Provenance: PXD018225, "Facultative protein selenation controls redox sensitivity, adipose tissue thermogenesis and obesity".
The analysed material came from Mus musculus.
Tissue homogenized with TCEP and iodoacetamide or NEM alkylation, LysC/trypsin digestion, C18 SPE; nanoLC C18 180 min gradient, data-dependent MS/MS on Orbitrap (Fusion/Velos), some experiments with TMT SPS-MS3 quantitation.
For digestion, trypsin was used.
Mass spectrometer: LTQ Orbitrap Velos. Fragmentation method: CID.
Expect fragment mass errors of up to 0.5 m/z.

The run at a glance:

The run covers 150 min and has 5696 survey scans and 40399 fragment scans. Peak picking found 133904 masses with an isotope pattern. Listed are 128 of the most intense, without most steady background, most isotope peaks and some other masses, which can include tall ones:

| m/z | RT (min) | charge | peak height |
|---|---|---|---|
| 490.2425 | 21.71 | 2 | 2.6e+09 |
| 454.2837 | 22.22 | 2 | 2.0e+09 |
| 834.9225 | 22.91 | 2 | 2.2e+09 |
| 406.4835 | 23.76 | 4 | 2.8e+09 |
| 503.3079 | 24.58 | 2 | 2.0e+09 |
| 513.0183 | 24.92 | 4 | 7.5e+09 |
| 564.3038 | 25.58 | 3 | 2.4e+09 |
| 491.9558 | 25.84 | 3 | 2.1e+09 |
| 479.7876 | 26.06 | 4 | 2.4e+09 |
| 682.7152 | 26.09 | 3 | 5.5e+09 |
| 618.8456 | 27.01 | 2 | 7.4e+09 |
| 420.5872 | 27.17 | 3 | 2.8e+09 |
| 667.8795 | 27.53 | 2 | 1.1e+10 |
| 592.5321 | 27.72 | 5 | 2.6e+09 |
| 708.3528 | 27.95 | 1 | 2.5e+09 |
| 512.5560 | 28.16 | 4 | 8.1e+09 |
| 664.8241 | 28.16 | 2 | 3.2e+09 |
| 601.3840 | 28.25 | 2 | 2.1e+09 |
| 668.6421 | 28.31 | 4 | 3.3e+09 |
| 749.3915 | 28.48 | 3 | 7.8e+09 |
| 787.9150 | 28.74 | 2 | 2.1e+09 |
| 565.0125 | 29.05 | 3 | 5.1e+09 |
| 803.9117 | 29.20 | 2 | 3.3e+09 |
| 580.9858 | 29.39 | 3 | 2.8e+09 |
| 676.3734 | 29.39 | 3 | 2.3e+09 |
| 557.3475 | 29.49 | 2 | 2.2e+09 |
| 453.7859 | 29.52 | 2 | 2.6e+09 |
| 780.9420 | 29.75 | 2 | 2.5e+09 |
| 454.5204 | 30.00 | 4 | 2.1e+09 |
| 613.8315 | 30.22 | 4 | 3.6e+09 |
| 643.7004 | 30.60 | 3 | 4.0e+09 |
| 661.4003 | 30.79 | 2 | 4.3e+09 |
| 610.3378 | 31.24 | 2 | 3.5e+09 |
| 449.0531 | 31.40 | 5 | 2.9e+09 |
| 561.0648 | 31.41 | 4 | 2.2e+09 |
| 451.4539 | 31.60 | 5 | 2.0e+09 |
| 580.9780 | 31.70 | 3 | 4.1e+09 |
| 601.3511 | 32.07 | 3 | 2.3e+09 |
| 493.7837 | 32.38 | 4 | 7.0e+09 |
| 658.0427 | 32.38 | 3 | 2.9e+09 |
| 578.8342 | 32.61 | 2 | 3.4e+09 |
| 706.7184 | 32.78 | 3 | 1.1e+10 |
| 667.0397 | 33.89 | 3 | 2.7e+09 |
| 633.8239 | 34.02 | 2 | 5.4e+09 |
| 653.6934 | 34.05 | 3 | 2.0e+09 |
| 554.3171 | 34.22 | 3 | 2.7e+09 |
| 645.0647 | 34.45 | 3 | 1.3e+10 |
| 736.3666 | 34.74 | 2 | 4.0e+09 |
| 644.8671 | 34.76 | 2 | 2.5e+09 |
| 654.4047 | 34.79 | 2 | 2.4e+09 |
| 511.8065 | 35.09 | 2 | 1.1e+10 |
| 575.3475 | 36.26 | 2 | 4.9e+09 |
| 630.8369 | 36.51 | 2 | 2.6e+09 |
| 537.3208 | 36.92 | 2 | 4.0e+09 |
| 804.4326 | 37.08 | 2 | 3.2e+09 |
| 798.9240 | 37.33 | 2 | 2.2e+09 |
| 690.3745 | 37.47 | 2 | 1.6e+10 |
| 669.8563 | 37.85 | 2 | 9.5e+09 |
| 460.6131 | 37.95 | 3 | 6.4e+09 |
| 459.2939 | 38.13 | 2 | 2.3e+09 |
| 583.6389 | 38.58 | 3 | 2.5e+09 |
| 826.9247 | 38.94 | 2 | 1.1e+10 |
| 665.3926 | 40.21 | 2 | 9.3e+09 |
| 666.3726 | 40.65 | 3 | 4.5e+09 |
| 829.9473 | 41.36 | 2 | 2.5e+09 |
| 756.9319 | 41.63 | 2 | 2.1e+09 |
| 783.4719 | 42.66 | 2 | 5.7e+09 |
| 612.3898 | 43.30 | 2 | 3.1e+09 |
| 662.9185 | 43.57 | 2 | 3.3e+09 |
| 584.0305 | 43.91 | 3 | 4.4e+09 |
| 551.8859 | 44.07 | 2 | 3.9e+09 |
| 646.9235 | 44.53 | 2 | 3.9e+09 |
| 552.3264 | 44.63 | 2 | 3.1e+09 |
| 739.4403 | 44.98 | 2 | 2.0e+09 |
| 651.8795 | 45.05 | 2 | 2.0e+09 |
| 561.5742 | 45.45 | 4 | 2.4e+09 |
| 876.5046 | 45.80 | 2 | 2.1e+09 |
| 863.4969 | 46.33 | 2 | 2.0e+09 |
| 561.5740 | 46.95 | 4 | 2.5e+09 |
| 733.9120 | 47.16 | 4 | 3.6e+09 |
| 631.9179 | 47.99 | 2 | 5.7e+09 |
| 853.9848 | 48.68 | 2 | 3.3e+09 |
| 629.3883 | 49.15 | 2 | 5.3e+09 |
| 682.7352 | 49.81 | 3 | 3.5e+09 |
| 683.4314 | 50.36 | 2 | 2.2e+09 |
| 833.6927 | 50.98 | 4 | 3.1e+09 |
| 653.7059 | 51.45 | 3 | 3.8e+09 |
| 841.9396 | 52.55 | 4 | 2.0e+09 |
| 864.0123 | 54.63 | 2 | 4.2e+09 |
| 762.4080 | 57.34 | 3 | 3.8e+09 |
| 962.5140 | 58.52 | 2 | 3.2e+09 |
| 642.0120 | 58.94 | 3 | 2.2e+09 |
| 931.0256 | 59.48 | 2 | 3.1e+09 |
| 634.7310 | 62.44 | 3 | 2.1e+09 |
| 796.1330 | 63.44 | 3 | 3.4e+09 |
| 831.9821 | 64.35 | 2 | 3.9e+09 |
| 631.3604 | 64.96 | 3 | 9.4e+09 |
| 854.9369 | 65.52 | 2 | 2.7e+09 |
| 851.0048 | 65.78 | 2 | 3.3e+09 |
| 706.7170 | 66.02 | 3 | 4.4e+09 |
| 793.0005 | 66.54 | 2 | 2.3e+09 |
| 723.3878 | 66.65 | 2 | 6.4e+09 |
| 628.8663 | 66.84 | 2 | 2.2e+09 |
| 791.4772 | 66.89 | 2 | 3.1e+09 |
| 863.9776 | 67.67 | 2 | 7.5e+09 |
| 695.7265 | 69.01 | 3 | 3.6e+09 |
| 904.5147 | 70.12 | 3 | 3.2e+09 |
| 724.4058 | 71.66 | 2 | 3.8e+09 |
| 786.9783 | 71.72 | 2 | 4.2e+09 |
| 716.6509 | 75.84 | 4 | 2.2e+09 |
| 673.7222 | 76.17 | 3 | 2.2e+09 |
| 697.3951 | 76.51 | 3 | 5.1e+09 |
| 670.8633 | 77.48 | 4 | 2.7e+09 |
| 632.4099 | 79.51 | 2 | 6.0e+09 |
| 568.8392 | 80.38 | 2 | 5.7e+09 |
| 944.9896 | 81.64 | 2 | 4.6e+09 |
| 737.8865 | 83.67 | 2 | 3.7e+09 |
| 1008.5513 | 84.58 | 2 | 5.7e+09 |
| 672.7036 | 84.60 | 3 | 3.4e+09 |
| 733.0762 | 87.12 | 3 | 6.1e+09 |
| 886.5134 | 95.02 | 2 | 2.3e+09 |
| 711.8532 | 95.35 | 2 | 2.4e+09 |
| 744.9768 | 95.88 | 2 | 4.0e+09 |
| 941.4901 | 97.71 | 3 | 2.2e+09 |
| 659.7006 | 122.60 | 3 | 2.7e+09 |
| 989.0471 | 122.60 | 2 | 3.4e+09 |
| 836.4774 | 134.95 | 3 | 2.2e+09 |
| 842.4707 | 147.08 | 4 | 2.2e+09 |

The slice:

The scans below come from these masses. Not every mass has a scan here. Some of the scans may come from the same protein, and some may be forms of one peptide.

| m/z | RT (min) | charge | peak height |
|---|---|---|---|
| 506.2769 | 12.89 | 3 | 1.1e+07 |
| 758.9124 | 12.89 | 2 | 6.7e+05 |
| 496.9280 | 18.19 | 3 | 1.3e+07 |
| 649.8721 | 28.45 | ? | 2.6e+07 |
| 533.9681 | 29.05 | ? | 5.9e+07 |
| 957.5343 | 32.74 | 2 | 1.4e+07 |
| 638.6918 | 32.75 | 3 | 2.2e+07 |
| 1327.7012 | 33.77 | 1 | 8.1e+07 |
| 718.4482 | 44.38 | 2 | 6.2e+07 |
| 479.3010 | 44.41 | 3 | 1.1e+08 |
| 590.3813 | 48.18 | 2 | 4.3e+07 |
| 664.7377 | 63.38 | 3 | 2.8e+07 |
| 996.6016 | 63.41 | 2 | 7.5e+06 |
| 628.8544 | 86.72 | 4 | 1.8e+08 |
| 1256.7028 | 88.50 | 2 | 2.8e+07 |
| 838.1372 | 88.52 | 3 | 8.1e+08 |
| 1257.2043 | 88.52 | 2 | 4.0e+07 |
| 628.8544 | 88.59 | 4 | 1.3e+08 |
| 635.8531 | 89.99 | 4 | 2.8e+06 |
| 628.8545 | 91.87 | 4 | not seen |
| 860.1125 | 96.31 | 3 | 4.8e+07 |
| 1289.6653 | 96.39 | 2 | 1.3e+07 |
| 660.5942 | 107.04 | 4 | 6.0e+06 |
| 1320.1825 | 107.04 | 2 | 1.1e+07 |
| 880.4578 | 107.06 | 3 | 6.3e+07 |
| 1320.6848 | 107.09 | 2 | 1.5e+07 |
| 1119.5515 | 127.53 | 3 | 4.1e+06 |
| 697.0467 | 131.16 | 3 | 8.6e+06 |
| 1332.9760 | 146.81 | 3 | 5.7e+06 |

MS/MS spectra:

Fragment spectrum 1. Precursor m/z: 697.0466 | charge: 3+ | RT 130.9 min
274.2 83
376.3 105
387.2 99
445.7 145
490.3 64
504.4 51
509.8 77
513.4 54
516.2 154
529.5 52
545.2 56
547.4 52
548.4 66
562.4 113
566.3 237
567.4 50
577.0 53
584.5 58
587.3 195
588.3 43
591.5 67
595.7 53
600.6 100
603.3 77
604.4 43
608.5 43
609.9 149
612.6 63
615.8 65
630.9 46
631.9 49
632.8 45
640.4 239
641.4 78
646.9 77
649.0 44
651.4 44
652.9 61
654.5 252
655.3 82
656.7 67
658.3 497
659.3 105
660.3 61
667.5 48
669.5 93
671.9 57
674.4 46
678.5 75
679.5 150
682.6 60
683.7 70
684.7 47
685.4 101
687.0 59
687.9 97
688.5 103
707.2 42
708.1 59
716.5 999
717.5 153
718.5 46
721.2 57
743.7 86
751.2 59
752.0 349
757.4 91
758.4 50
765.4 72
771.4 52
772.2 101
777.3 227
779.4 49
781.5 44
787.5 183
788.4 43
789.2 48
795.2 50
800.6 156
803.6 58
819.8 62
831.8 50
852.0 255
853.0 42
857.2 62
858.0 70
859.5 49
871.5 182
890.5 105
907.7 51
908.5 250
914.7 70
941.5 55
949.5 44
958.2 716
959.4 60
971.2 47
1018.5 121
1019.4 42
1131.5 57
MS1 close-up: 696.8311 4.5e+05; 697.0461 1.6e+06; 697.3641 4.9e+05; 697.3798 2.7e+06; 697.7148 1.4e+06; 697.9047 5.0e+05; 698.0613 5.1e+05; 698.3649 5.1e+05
Match: [+229.1629]-MDDSVLQLSNVAAELVR
Confidence: very high, 99%
Lower-ranked matches: none
From: Sorting nexin-33 (Snx33, Q4VAA7)
Interpreted peaks:
  274.2 y2
  387.2 y3
  516.2 y4
  587.3 y5
  658.3 y6
  757.4 y7
  871.5 y8
  777.3 b5
  890.5 b6
  445.7 b6++
  1018.5 b7
  1131.5 b8
  566.3 b8++
  609.9 b9++
  716.5 b11++
  752.0 b12++
  787.5 b13++
  852.0 b14++
  908.5 b15++
  958.2 b16++
  640.4 y6-H2O
  600.6 y11++ or b9-H2O++
  588.3 y5 isotope
  659.3 y6 isotope
  758.4 y7 isotope
  1019.4 b7 isotope

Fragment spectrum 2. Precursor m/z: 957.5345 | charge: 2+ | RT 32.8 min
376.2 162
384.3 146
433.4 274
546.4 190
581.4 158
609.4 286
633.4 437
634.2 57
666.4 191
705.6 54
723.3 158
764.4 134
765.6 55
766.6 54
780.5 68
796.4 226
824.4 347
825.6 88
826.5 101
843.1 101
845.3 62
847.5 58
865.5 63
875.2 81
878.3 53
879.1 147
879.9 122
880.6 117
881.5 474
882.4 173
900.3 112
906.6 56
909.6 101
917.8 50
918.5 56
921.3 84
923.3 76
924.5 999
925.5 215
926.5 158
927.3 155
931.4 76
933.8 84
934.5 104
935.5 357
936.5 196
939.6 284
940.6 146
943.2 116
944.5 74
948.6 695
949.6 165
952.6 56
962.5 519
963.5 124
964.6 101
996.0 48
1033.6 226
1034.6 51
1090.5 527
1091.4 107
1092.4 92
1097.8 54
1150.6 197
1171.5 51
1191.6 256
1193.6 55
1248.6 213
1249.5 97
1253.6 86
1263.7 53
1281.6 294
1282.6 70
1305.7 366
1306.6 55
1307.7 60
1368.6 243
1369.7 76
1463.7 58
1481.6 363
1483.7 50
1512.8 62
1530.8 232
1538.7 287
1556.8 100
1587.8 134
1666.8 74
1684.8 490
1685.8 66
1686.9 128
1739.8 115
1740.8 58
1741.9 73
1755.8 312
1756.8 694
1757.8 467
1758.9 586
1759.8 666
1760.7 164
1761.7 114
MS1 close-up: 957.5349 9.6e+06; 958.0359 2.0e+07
Match: [+229.1629]-PGPQGGTGAPTMSLGK[+229.1629]
Confidence: very high, 99%
Lower-ranked matches: none
From: Cdc42 effector protein 1 (Cdc42ep1, Q91W92)
Interpreted peaks:
  376.2 y1
  433.4 y2
  546.4 y3
  633.4 y4
  764.4 y5
  865.5 y6
  962.5 y7
  1033.6 y8
  1090.5 y9
  1191.6 y10
  1248.6 y11
  1305.7 y12
  1530.8 y14
  1587.8 y15
  384.3 b2
  609.4 b4
  666.4 b5
  723.3 b6
  824.4 b7
  881.5 b8
  952.6 b9
  1150.6 b11
  1281.6 b12
  1368.6 b13
  1481.6 b14
  1538.7 b15
  847.5 y6-H2O
  944.5 y7-H2O
  1512.8 y14-H2O
  934.5 b9-H2O
  1263.7 b12-H2O
  1463.7 b14-H2O
  581.4 a4
  796.4 a7
  948.6 precursor-H2O++
  634.2 y4 isotope
  765.6 y5 isotope
  825.6 b7 isotope
  882.4 b8 isotope
  963.5 y7 isotope
  1034.6 y8 isotope
  1091.4 y9 isotope
  1249.5 y11 isotope
  1282.6 b12 isotope
  1306.6 y12 isotope
  1369.7 b13 isotope

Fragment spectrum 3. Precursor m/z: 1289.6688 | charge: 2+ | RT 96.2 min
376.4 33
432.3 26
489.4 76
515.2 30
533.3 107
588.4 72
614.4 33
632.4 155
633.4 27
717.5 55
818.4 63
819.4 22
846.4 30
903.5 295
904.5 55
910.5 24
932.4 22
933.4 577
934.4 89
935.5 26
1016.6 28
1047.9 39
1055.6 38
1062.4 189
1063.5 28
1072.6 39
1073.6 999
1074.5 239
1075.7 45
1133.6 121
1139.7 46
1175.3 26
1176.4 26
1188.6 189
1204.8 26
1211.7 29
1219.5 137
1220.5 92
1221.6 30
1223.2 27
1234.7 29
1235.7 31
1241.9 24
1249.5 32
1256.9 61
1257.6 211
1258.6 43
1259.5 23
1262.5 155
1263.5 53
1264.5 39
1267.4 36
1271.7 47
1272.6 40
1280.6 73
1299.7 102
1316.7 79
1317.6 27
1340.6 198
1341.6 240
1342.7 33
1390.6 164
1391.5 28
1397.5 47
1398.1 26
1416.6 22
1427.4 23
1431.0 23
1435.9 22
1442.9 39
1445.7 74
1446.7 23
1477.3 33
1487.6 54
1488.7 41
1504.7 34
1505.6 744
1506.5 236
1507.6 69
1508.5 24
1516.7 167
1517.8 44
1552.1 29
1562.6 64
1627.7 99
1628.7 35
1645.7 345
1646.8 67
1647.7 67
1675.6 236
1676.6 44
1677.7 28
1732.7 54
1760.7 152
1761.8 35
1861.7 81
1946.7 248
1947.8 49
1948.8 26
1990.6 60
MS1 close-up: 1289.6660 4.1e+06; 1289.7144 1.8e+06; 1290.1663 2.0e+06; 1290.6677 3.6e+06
Match: [+229.1629]-MATVWDEAEQDGIGEEVLK[+229.1629]
Confidence: very high, 99%
Lower-ranked matches: none
From: 26S proteasome regulatory subunit 6A (Psmc3, O88685)
Interpreted peaks:
  489.4 y2
  588.4 y3
  717.5 y4
  846.4 y5
  903.5 y6
  1016.6 y7
  1073.6 y8
  1188.6 y9
  1316.7 y10
  1445.7 y11
  1516.7 y12
  1645.7 y13
  1760.7 y14
  1946.7 y15
  432.3 b2
  533.3 b3
  632.4 b4
  818.4 b5
  933.4 b6
  1062.4 b7
  1133.6 b8
  1262.5 b9
  1390.6 b10
  1505.6 b11
  1562.6 b12
  1675.6 b13
  1732.7 b14
  1861.7 b15
  1055.6 y8-H2O
  1299.7 y10-NH3
  1627.7 y13-H2O
  515.2 b3-H2O
  614.4 b4-H2O
  1487.6 b11-H2O
  1280.6 precursor-H2O++
  633.4 b4 isotope
  819.4 b5 isotope
  904.5 y6 isotope
  934.4 b6 isotope
  1063.5 b7 isotope
  1074.5 y8 isotope
  1263.5 b9 isotope
  1317.6 y10 isotope
  1391.5 b10 isotope
  1446.7 y11 isotope
  1506.5 b11 isotope
  1517.8 y12 isotope
  1646.8 y13 isotope
  1676.6 b13 isotope
  1761.8 y14 isotope
  1947.8 y15 isotope

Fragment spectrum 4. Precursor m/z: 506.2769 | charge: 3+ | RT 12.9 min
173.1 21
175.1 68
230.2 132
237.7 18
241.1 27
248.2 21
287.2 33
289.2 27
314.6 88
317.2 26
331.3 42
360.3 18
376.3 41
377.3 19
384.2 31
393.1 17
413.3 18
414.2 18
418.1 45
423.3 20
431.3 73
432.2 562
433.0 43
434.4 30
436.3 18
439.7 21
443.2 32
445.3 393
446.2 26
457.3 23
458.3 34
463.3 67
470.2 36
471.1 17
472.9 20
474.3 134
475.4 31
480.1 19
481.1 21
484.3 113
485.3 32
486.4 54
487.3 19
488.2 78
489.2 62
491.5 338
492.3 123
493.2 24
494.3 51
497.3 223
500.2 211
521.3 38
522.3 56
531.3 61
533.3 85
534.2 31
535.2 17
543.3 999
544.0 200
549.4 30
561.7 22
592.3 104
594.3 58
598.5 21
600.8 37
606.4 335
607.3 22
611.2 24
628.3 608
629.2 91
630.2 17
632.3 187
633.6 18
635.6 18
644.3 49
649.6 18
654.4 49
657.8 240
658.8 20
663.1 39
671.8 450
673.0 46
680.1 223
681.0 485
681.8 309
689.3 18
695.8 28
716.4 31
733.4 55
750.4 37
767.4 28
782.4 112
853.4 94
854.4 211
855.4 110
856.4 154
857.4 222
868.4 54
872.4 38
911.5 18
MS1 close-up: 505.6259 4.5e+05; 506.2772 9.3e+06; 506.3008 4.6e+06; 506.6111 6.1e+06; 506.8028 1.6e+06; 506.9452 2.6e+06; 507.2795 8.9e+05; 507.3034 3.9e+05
Match: [+229.1629]-SDTVTRPGPAMR
Confidence: very high, 99%
Lower-ranked matches: none
From: L-threonine aldolase (Tha1, Q6XPS7)
Interpreted peaks:
  175.1 y1
  474.3 y4
  531.3 y5
  628.3 y6
  314.6 y6++
  443.2 y8++
  543.3 y10++
  600.8 y11++
  317.2 b1
  432.2 b2
  533.3 b3
  632.3 b4
  733.4 b5
  445.3 b6++
  606.4 b10++
  671.8 b11++
  500.2 precursor-H2O+++
  475.4 y4 isotope
  534.2 b3 isotope
  629.2 y6 isotope

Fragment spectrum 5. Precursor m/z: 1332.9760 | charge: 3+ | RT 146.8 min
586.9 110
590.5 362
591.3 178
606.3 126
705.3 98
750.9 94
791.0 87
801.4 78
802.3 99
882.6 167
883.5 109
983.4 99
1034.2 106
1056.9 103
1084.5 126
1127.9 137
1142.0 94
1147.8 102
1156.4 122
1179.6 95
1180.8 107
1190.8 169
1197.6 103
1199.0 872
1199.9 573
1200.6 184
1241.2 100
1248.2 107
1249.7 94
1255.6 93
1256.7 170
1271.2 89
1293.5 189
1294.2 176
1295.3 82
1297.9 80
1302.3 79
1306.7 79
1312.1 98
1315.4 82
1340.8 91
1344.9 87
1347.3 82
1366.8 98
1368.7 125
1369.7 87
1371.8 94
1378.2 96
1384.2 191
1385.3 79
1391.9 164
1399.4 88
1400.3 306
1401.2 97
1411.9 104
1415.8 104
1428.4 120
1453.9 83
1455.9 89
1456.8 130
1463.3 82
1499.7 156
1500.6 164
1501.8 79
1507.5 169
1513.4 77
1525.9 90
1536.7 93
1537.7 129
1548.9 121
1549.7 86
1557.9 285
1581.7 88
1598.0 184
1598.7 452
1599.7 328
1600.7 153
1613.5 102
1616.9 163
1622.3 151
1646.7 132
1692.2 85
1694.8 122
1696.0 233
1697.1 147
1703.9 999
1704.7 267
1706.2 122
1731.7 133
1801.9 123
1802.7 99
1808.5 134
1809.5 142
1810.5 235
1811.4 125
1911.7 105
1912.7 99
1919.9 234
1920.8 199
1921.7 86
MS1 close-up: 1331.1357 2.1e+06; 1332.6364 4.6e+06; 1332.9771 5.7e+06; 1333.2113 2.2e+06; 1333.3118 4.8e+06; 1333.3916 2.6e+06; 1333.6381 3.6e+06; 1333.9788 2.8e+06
Match: [+229.1629]-FSAAFETTLGNMVPSFCNDADDIDCRLEDLTK[+229.1629]
Confidence: very high, 99%
Lower-ranked matches: none
From: Sushi, von Willebrand factor type A, EGF and pentraxin domain-containing protein 1 (Svep1, A2AVA0)
Interpreted peaks:
  590.5 y3
  705.3 y4
  1249.7 y20++
  1315.4 y21++
  1400.3 y23++
  606.3 b4
  882.6 b6
  1084.5 b8
  1197.6 b9
  1368.7 b11
  1499.7 b12
  1598.7 b13
  1696.0 b14
  1525.9 b26++
  1703.9 b29++
  591.3 y3 isotope
  883.5 b6 isotope
  1369.7 b11 isotope
  1500.6 b12 isotope
  1599.7 b13 isotope
  1697.1 b14 isotope

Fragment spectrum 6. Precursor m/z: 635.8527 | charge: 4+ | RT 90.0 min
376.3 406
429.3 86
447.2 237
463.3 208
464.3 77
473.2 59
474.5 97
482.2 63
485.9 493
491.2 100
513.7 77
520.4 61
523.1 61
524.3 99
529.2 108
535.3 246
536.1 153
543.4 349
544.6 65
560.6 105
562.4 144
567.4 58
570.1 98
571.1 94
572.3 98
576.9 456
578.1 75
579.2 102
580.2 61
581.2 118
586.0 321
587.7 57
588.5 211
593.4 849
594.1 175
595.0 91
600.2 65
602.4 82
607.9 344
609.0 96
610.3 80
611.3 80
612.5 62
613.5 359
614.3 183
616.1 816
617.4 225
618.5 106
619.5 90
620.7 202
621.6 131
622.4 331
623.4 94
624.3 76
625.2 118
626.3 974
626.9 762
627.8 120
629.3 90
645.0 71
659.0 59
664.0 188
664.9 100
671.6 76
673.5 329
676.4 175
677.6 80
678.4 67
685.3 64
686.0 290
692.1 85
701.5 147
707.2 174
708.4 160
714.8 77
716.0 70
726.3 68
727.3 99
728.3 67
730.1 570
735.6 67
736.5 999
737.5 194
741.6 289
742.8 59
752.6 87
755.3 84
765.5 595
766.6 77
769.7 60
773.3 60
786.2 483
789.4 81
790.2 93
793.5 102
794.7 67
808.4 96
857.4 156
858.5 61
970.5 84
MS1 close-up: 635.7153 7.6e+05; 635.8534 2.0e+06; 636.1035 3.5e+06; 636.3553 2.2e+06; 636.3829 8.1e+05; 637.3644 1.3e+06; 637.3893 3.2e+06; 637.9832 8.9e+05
Match: [+229.1629]-DVQIGDIVTVGEC[+125.0477]RPLS[+27.9949]K[+229.1629]
Confidence: low, 55%
Lower-ranked matches: [+229.1629]-DVQIGDIVT[+27.9949]VGEC[+125.0477]RPLSK[+229.1629] - very low, 15%; none of these - very low, 30%
From: Small ribosomal subunit protein uS17 (Rps11, P62281), if the peptide is right
Interpreted peaks (top candidate):
  376.3 y1
  491.2 y2
  701.5 y4
  543.4 y6++
  607.9 y7++
  686.0 y9++
  736.5 y10++
  786.2 y11++
  572.3 b3
  685.3 b4
  970.5 b7
  586.0 b9++
  664.0 b11++
  576.9 b9-H2O++
  626.3 b10-H2O++
  857.4 b6 or y5

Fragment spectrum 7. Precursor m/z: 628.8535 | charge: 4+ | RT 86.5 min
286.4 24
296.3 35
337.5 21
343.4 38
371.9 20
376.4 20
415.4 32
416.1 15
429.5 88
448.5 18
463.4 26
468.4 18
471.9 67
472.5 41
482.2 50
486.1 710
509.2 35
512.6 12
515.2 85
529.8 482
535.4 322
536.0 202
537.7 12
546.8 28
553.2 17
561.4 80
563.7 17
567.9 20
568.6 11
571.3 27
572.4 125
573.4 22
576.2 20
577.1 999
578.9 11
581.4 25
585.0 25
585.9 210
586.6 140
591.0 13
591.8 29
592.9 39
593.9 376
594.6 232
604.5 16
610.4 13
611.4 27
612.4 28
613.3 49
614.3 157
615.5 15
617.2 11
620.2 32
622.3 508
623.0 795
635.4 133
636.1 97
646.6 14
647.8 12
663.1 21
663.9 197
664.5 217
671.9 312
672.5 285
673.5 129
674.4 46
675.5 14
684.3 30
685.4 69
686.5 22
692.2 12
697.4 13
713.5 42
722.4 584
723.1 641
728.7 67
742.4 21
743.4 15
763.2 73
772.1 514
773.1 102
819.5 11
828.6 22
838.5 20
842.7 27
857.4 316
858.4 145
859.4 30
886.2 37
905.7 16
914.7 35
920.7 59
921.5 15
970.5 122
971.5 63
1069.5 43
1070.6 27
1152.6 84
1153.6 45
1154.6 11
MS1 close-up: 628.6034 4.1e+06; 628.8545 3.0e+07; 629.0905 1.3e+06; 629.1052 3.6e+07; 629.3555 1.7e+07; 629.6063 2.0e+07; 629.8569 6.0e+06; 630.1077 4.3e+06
Match: [+229.1629]-DVQIGDIVTVGEC[+125.0477]RPLSK[+229.1629]
Confidence: very high, 99%
Lower-ranked matches: none
From: Small ribosomal subunit protein uS17 (Rps11, P62281)
Interpreted peaks:
  463.4 y2
  593.9 y7++
  622.3 y8++
  671.9 y9++
  722.4 y10++
  772.1 y11++
  515.2 y11+++
  828.6 y12++
  886.2 y13++
  914.7 y14++
  572.4 b3
  685.4 b4
  742.4 b5
  857.4 b6
  429.5 b6++
  970.5 b7
  1069.5 b8
  535.4 b8++
  585.9 b9++
  635.4 b10++
  663.9 b11++
  920.7 b14++
  1152.6 b9-H2O
  577.1 b9-H2O++
  573.4 b3 isotope
  686.5 b4 isotope
  858.4 b6 isotope
  971.5 b7 isotope
  1070.6 b8 isotope
  1153.6 b9-H2O isotope

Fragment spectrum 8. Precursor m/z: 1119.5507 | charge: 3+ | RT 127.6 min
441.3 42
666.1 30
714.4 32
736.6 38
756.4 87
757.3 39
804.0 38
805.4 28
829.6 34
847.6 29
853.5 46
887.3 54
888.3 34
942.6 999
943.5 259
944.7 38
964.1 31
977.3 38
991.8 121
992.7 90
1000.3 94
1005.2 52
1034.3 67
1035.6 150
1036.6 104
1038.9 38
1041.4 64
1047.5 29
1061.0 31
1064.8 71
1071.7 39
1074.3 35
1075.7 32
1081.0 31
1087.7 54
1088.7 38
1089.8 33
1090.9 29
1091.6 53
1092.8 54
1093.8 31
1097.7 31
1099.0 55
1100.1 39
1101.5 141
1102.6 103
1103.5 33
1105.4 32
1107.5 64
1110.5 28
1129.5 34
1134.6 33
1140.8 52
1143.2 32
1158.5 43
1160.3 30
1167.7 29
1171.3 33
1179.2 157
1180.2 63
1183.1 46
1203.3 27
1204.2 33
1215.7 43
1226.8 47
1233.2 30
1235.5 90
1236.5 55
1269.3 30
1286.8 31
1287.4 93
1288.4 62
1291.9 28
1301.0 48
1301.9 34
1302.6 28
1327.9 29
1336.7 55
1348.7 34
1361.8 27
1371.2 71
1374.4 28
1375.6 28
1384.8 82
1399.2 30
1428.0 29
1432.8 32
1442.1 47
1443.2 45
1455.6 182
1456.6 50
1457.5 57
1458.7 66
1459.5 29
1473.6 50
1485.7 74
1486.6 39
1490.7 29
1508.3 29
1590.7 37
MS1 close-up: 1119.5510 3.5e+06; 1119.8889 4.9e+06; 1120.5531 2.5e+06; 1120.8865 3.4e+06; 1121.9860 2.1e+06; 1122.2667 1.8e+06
Match: C[+125.0477]IVDEAMLTGESVPQMK[+229.1629]EPIEDLSPDR
Confidence: very high, 99%
Lower-ranked matches: none
From: Endoplasmic reticulum transmembrane helix translocase (Atp13a1, Q9EPE9)
Interpreted peaks:
  1041.4 y9
  942.6 y14++
  991.8 y15++
  1035.6 y16++
  1179.2 y19++
  1235.5 y20++
  441.3 b3
  756.4 b6
  887.3 b7
  1000.3 b8
  1101.5 b9
  1287.4 b11
  1374.4 b12
  1473.6 b13
  1455.6 b13-H2O
  757.3 b6 isotope
  888.3 b7 isotope
  1102.6 b9 isotope
  1288.4 b11 isotope
  1375.6 b12 isotope
  1456.6 b13-H2O isotope

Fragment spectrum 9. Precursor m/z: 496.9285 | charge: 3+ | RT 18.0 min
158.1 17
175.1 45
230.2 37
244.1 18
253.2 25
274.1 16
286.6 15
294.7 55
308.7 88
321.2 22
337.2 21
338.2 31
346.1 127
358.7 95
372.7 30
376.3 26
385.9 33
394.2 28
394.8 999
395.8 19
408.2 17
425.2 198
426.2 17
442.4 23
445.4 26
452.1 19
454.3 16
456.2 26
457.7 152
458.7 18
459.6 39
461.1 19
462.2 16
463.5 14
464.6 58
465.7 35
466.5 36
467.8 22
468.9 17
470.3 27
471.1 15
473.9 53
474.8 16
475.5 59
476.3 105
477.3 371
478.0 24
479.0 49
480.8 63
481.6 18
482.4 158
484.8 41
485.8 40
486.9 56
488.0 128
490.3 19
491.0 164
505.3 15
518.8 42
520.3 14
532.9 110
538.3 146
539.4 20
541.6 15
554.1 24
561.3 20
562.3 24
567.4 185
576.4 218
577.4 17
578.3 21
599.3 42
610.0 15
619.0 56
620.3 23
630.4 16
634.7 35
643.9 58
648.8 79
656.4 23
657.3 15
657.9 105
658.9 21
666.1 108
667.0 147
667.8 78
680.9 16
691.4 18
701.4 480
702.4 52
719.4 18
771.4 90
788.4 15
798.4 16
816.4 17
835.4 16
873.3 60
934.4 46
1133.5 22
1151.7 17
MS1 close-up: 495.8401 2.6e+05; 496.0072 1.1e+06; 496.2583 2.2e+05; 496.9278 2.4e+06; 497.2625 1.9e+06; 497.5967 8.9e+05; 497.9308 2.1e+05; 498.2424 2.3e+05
Match: [+229.1629]-RTEGDYLSYR
Confidence: very high, 99%
Lower-ranked matches: none
From: Erbin (Erbin, Q80TH2)
Interpreted peaks:
  175.1 y1
  338.2 y2
  425.2 y3
  538.3 y4
  701.4 y5
  873.3 y7
  308.7 b3++
  394.8 b5++
  476.3 b6++
  532.9 b7++
  576.4 b8++
  657.9 b9++
  321.2 y2-NH3
  470.3 b2-NH3
  599.3 b3-NH3
  656.4 b4-NH3
  771.4 b5-NH3
  567.4 b8-H2O++
  491.0 precursor-H2O+++
  426.2 y3 isotope
  539.4 y4 isotope
  702.4 y5 isotope

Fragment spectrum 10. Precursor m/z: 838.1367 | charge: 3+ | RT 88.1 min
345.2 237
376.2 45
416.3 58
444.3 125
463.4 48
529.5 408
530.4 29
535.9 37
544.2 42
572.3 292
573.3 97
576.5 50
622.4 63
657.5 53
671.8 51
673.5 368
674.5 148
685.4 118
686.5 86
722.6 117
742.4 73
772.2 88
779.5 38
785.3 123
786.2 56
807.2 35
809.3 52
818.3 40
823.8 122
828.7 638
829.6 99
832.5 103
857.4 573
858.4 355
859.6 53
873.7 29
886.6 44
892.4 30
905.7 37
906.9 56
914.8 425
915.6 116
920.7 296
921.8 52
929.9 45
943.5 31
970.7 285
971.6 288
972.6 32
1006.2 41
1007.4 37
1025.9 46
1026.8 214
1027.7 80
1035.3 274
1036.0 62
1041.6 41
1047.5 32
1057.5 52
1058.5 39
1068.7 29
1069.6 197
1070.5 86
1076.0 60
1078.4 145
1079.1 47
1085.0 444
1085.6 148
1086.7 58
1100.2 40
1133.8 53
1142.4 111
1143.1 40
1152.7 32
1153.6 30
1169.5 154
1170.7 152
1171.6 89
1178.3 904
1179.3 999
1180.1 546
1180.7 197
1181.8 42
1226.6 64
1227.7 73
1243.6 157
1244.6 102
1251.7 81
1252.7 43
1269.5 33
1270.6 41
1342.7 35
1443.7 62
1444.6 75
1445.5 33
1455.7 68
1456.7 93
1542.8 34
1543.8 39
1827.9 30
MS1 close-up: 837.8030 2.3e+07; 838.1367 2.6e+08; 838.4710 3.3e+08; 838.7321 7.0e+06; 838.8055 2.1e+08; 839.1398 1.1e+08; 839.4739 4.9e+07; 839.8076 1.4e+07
The same neutral mass as scan 7, in a different charge state, but 2 min later. The peaks in common include scan 7's b14++, y2, y8++, y9++, y10++, y11++, y12++ and y14++.
Match: [+229.1629]-DVQIGDIVTVGEC[+125.0477]RPLSK[+229.1629]
Confidence: very high, 99%
Lower-ranked matches: none
From: Small ribosomal subunit protein uS17 (Rps11, P62281)
Interpreted peaks:
  376.2 y1
  463.4 y2
  576.5 y3
  673.5 y4
  1057.5 y6
  529.5 y6++
  1243.6 y8
  622.4 y8++
  1342.7 y9
  671.8 y9++
  1443.7 y10
  722.6 y10++
  1542.8 y11
  772.2 y11++
  828.7 y12++
  1827.9 y14
  914.8 y14++
  1035.3 y16++
  1085.0 y17++
  345.2 b1
  444.3 b2
  572.3 b3
  685.4 b4
  742.4 b5
  857.4 b6
  970.7 b7
  1069.6 b8
  1455.7 b12
  920.7 b14++
  1169.5 y7-NH3
  1226.6 y8-NH3
  1152.7 b9-H2O
  1251.7 b10-H2O
  416.3 a2
  544.2 a3
  832.5 precursor-H2O+++
  573.3 b3 isotope
  674.5 y4 isotope
  858.4 b6 isotope
  1058.5 y6 isotope
  1070.5 b8 isotope
  1244.6 y8 isotope
  1252.7 b10-H2O isotope
  1543.8 y11 isotope

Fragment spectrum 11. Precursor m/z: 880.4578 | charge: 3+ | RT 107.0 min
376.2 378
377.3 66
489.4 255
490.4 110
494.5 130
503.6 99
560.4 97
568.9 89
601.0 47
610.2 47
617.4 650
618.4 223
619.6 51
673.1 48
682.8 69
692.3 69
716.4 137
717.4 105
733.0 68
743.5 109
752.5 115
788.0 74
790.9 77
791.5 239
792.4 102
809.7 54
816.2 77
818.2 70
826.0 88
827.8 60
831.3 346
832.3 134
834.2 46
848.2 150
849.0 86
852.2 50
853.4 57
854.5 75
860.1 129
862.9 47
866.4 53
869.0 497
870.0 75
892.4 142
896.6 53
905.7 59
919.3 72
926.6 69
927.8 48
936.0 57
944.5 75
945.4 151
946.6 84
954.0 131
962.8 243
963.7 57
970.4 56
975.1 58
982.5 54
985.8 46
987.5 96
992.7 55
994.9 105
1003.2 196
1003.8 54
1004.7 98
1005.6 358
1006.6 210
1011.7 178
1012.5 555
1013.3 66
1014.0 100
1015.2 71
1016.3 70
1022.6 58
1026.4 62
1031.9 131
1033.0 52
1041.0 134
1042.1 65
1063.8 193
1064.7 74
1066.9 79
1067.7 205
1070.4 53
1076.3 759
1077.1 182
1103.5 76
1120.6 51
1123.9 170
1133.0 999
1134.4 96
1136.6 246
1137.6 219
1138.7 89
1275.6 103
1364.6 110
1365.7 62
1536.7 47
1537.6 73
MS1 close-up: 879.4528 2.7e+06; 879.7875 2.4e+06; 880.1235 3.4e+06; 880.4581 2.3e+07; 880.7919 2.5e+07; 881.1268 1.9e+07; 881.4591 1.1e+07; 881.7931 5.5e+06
Match: [+229.1629]-ELGYVTLMC[+125.0477]GDGTNDVGALK[+229.1629]
Confidence: very high, 99%
Lower-ranked matches: none
From: Endoplasmic reticulum transmembrane helix translocase (Atp13a1, Q9EPE9)
Interpreted peaks:
  376.2 y1
  489.4 y2
  560.4 y3
  617.4 y4
  716.4 y5
  945.4 y7
  1103.5 y9
  1275.6 y11
  752.5 y12++
  692.3 b4
  791.5 b5
  892.4 b6
  1005.6 b7
  1136.6 b8
  568.9 b8++
  1364.6 b9
  1536.7 b11
  848.2 b13++
  962.8 b15++
  1076.3 b18++
  1133.0 b19++
  743.5 y12-H2O++
  987.5 b7-H2O
  377.3 y1 isotope
  490.4 y2 isotope
  618.4 y4 isotope
  792.4 b5 isotope
  946.6 y7 isotope
  1006.6 b7 isotope
  1137.6 b8 isotope
  1365.7 b9 isotope

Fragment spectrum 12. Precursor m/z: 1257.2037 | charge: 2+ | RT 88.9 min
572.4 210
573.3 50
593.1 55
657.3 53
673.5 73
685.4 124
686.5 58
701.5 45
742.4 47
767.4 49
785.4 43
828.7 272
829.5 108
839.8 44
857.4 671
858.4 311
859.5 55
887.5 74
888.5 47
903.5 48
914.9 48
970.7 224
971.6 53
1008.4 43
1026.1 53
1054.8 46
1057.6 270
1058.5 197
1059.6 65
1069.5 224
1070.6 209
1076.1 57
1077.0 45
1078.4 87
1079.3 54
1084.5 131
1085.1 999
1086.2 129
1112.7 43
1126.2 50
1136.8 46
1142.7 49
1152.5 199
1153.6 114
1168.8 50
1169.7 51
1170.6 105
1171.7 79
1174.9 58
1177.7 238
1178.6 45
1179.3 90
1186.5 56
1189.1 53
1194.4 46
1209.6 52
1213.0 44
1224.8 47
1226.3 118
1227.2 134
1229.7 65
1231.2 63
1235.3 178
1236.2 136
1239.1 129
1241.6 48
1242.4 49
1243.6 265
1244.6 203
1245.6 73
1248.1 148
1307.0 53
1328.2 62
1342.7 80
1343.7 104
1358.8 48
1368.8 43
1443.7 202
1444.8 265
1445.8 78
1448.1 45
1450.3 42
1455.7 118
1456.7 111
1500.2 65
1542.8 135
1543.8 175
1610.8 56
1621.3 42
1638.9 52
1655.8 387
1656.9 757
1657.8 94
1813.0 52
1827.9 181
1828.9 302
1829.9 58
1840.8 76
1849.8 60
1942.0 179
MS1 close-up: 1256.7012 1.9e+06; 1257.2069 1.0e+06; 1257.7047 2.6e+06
Match: [+229.1629]-DVQIGDIVTVGEC[+125.0477]RPLSK[+229.1629] as its M+1 isotope
Confidence: very high, 99%
Lower-ranked matches: none
From: Small ribosomal subunit protein uS17 (Rps11, P62281)
Interpreted peaks:
  673.5 y4
  1057.6 y6
  1186.5 y7
  1243.6 y8
  1342.7 y9
  1443.7 y10
  1542.8 y11
  1655.8 y12
  828.7 y12++
  1827.9 y14
  1085.1 y17++
  572.4 b3
  685.4 b4
  742.4 b5
  857.4 b6
  970.7 b7
  1069.5 b8
  1170.6 b9
  1455.7 b12
  1169.7 y7-NH3
  1638.9 y12-NH3
  1152.5 b9-H2O
  657.3 a4
  1142.7 a9
  573.3 b3 isotope
  686.5 b4 isotope
  858.4 b6 isotope
  971.6 b7 isotope
  1058.5 y6 isotope
  1171.7 b9 isotope
  1244.6 y8 isotope
  1456.7 b12 isotope

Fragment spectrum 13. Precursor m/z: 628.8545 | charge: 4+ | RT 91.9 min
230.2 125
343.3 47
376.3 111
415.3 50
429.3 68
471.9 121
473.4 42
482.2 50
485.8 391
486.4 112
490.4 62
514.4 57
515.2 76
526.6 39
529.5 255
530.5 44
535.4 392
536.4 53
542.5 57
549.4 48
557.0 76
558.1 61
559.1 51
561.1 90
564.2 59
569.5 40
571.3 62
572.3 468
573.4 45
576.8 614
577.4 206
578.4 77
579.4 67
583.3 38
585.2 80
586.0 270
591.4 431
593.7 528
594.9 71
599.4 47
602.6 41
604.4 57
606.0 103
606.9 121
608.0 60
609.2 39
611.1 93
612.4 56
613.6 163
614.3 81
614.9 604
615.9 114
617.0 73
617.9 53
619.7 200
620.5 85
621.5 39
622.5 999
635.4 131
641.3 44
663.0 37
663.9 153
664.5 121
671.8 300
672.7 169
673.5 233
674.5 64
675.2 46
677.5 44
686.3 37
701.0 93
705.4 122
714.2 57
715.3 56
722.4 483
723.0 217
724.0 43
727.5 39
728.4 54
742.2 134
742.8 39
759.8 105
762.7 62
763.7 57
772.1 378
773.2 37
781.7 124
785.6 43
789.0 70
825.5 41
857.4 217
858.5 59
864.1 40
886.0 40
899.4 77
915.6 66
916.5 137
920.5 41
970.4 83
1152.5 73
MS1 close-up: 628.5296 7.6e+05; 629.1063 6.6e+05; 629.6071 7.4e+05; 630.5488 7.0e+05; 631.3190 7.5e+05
Same neutral mass as scan 10, at another charge, but 4 min later. Recurring here: that scan's b14++, y1, y4, y6++, y8++, y9++, y10++ and y11++.
Match: [+229.1629]-DVQIGDIVTVGEC[+125.0477]RPLSK[+229.1629]
Confidence: very high, 99%
Lower-ranked matches: none
From: Small ribosomal subunit protein uS17 (Rps11, P62281)
Interpreted peaks:
  376.3 y1
  673.5 y4
  529.5 y6++
  593.7 y7++
  622.5 y8++
  671.8 y9++
  722.4 y10++
  772.1 y11++
  886.0 y13++
  591.4 y13+++
  572.3 b3
  742.2 b5
  857.4 b6
  970.4 b7
  485.8 b7++
  535.4 b8++
  586.0 b9++
  635.4 b10++
  663.9 b11++
  920.5 b14++
  576.8 b9-H2O++ or y3
  573.4 b3 isotope
  674.5 y4 isotope
  858.5 b6 isotope

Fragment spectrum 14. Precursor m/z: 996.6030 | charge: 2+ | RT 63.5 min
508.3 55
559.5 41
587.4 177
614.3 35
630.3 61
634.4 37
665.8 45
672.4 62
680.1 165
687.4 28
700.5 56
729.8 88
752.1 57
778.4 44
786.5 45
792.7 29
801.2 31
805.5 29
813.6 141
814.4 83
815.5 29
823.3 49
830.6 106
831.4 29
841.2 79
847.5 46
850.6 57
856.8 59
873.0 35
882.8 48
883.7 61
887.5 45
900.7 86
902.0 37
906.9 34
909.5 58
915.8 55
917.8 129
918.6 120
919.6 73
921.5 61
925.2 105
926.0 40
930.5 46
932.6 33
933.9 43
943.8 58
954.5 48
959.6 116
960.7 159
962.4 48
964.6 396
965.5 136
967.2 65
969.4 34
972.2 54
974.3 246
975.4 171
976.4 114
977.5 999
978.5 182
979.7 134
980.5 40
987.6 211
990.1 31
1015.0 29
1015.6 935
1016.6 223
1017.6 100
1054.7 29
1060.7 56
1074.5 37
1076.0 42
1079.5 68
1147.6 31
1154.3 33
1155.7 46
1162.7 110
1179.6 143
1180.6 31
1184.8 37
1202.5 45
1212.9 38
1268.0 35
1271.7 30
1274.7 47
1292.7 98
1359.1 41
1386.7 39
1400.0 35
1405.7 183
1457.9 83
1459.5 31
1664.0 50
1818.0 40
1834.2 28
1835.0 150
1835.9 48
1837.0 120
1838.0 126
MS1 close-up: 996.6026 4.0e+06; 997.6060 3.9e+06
Match: [+229.1629]-K[+229.1629]LLSDFPVVSTATR
Confidence: very high, 99%
Lower-ranked matches: none
From: Sushi, von Willebrand factor type A, EGF and pentraxin domain-containing protein 1 (Svep1, A2AVA0)
Interpreted peaks:
  634.4 y6
  830.6 y8
  977.5 y9
  1179.6 y11
  1292.7 y12
  1405.7 y13
  587.4 b1
  700.5 b2
  813.6 b3
  1015.6 b5
  1162.7 b6
  680.1 b8++
  1457.9 b9
  1818.0 b13
  959.6 y9-H2O
  1074.5 y10-H2O
  1274.7 y12-H2O
  883.7 b4-NH3
  559.5 a1
  672.4 a2
  900.7 b4 or b13-H2O++
  831.4 y8 isotope
  978.5 y9 isotope
  1016.6 b5 isotope
  1180.6 y11 isotope

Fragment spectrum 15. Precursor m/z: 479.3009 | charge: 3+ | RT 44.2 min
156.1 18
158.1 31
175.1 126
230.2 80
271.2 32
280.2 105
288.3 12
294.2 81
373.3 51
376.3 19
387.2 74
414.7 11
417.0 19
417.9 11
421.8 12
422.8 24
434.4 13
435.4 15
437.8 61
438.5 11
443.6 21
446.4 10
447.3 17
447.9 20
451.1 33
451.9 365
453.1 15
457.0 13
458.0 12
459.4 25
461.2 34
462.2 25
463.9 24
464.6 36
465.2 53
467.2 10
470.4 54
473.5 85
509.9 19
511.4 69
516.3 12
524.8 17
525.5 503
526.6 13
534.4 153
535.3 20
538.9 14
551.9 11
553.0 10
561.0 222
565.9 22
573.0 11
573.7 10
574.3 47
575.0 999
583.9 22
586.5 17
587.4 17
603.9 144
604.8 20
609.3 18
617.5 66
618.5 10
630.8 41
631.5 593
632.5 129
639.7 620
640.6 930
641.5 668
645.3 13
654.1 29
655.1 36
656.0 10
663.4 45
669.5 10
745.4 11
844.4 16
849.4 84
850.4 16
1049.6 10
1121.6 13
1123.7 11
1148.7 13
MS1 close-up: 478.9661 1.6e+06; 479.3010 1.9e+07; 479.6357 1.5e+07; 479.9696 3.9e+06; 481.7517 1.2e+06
Match: [+229.1629]-K[+229.1629]WEFVLR
Confidence: very high, 99%
Lower-ranked matches: none
From: L-threonine aldolase (Tha1, Q6XPS7)
Interpreted peaks:
  175.1 y1
  387.2 y3
  534.4 y4
  663.4 y5
  849.4 y6
  294.2 b1++
  451.9 b3++
  525.5 b4++
  575.0 b5++
  631.5 b6++
  158.1 y1-NH3
  271.2 y2-NH3
  565.9 b5-H2O++
  473.5 precursor-H2O+++
  535.3 y4 isotope
  850.4 y6 isotope

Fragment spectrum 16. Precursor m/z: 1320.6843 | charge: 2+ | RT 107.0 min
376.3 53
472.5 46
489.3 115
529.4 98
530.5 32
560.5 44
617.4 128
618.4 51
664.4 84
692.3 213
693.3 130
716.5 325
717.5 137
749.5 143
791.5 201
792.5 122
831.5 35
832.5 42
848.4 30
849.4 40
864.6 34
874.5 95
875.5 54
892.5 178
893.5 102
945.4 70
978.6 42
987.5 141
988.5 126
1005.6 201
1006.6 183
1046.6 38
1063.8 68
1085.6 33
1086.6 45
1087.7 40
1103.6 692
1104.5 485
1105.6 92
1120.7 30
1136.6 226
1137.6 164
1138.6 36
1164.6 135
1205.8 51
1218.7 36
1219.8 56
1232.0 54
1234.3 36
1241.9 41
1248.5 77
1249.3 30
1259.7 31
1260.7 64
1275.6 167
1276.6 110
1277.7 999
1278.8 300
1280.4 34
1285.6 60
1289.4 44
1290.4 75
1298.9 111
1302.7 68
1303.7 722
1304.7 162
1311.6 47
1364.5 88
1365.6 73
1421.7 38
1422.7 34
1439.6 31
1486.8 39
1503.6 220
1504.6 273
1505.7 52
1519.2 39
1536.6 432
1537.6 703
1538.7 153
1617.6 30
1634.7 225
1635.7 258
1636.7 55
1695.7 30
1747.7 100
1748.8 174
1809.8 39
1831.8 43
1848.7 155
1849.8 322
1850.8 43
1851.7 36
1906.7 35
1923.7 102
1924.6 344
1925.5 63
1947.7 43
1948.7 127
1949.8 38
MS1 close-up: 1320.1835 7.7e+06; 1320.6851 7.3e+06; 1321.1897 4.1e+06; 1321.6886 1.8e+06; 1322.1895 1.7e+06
Match: [+229.1629]-ELGYVTLMC[+125.0477]GDGTNDVGALK[+229.1629] as its M+1 isotope
Confidence: very high, 99%
Lower-ranked matches: none
From: Endoplasmic reticulum transmembrane helix translocase (Atp13a1, Q9EPE9)
Interpreted peaks:
  376.3 y1
  489.3 y2
  560.5 y3
  617.4 y4
  716.5 y5
  831.5 y6
  945.4 y7
  1046.6 y8
  1103.6 y9
  1218.7 y10
  1275.6 y11
  1503.6 y12
  1634.7 y13
  1747.7 y14
  1848.7 y15
  529.4 b3
  692.3 b4
  791.5 b5
  892.5 b6
  1005.6 b7
  1136.6 b8
  1364.5 b9
  1421.7 b10
  1536.6 b11
  1923.7 b15
  1085.6 y9-H2O
  1086.6 y9-NH3
  1617.6 y13-NH3
  1831.8 y15-NH3
  987.5 b7-H2O
  1906.7 b15-NH3
  664.4 a4
  864.6 a6
  874.5 b6-H2O or y14++
  530.5 b3 isotope
  618.4 y4 isotope
  717.5 y5 isotope
  792.5 b5 isotope
  893.5 b6 isotope
  1104.5 y9 isotope
  1137.6 b8 isotope
  1276.6 y11 isotope
  1365.6 b9 isotope
  1422.7 b10 isotope
  1635.7 y13 isotope

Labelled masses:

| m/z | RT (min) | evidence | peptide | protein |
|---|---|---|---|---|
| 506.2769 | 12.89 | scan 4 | [+229.1629]-SDTVTRPGPAMR | Tha1 |
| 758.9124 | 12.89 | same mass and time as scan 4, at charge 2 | [+229.1629]-SDTVTRPGPAMR | Tha1 |
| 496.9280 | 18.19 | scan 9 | [+229.1629]-RTEGDYLSYR | Erbin |
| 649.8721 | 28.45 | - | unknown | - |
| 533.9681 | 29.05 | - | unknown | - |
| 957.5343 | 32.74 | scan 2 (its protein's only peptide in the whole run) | [+229.1629]-PGPQGGTGAPTMSLGK[+229.1629] | Cdc42ep1 (rests on one peptide) |
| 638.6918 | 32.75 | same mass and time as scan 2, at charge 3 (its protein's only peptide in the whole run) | [+229.1629]-PGPQGGTGAPTMSLGK[+229.1629] | Cdc42ep1 (rests on one peptide) |
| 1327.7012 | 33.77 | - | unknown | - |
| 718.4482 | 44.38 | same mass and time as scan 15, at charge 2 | [+229.1629]-K[+229.1629]WEFVLR | Tha1 |
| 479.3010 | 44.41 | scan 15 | [+229.1629]-K[+229.1629]WEFVLR | Tha1 |
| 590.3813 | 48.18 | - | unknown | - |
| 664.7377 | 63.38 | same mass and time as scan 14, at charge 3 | [+229.1629]-K[+229.1629]LLSDFPVVSTATR | Svep1 |
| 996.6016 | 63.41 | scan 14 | [+229.1629]-K[+229.1629]LLSDFPVVSTATR | Svep1 |
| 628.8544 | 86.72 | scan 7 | [+229.1629]-DVQIGDIVTVGEC[+125.0477]RPLSK[+229.1629] | Rps11 |
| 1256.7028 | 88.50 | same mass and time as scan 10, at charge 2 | [+229.1629]-DVQIGDIVTVGEC[+125.0477]RPLSK[+229.1629] | Rps11 |
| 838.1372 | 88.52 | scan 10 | [+229.1629]-DVQIGDIVTVGEC[+125.0477]RPLSK[+229.1629] | Rps11 |
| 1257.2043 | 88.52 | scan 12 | [+229.1629]-DVQIGDIVTVGEC[+125.0477]RPLSK[+229.1629] as its M+1 isotope | Rps11 |
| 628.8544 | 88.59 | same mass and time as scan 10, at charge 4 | [+229.1629]-DVQIGDIVTVGEC[+125.0477]RPLSK[+229.1629] | Rps11 |
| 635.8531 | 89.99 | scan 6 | [+229.1629]-DVQIGDIVTVGEC[+125.0477]RPLS[+27.9949]K[+229.1629] (uncertain) | Rps11, if the peptide is right |
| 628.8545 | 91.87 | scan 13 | [+229.1629]-DVQIGDIVTVGEC[+125.0477]RPLSK[+229.1629] | Rps11 |
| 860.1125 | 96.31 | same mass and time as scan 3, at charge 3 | [+229.1629]-MATVWDEAEQDGIGEEVLK[+229.1629] | Psmc3 |
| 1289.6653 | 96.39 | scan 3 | [+229.1629]-MATVWDEAEQDGIGEEVLK[+229.1629] | Psmc3 |
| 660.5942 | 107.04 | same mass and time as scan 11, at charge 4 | [+229.1629]-ELGYVTLMC[+125.0477]GDGTNDVGALK[+229.1629] | Atp13a1 |
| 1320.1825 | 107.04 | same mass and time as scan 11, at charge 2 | [+229.1629]-ELGYVTLMC[+125.0477]GDGTNDVGALK[+229.1629] | Atp13a1 |
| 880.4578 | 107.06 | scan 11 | [+229.1629]-ELGYVTLMC[+125.0477]GDGTNDVGALK[+229.1629] | Atp13a1 |
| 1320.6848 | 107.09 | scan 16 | [+229.1629]-ELGYVTLMC[+125.0477]GDGTNDVGALK[+229.1629] as its M+1 isotope | Atp13a1 |
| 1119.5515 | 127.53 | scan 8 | C[+125.0477]IVDEAMLTGESVPQMK[+229.1629]EPIEDLSPDR | Atp13a1 |
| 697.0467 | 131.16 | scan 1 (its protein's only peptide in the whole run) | [+229.1629]-MDDSVLQLSNVAAELVR | Snx33 (rests on one peptide) |
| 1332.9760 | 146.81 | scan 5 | [+229.1629]-FSAAFETTLGNMVPSFCNDADDIDCRLEDLTK[+229.1629] | Svep1 |

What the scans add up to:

- Scans 4 and 15: 2 peptides of L-threonine aldolase (Tha1, Q6XPS7). These scans cover residues 45-56 and 390-396 of its 400 residues.
- Scans 5 and 14: 2 peptides of Sushi, von Willebrand factor type A, EGF and pentraxin domain-containing protein 1 (Svep1, A2AVA0). These scans cover residues 109-122 and 818-849 of its 3567 residues.
- Scans 8, 11 and 16: 2 peptides of Endoplasmic reticulum transmembrane helix translocase (Atp13a1, Q9EPE9). These scans cover residues 342-368 and 851-870 of its 1200 residues.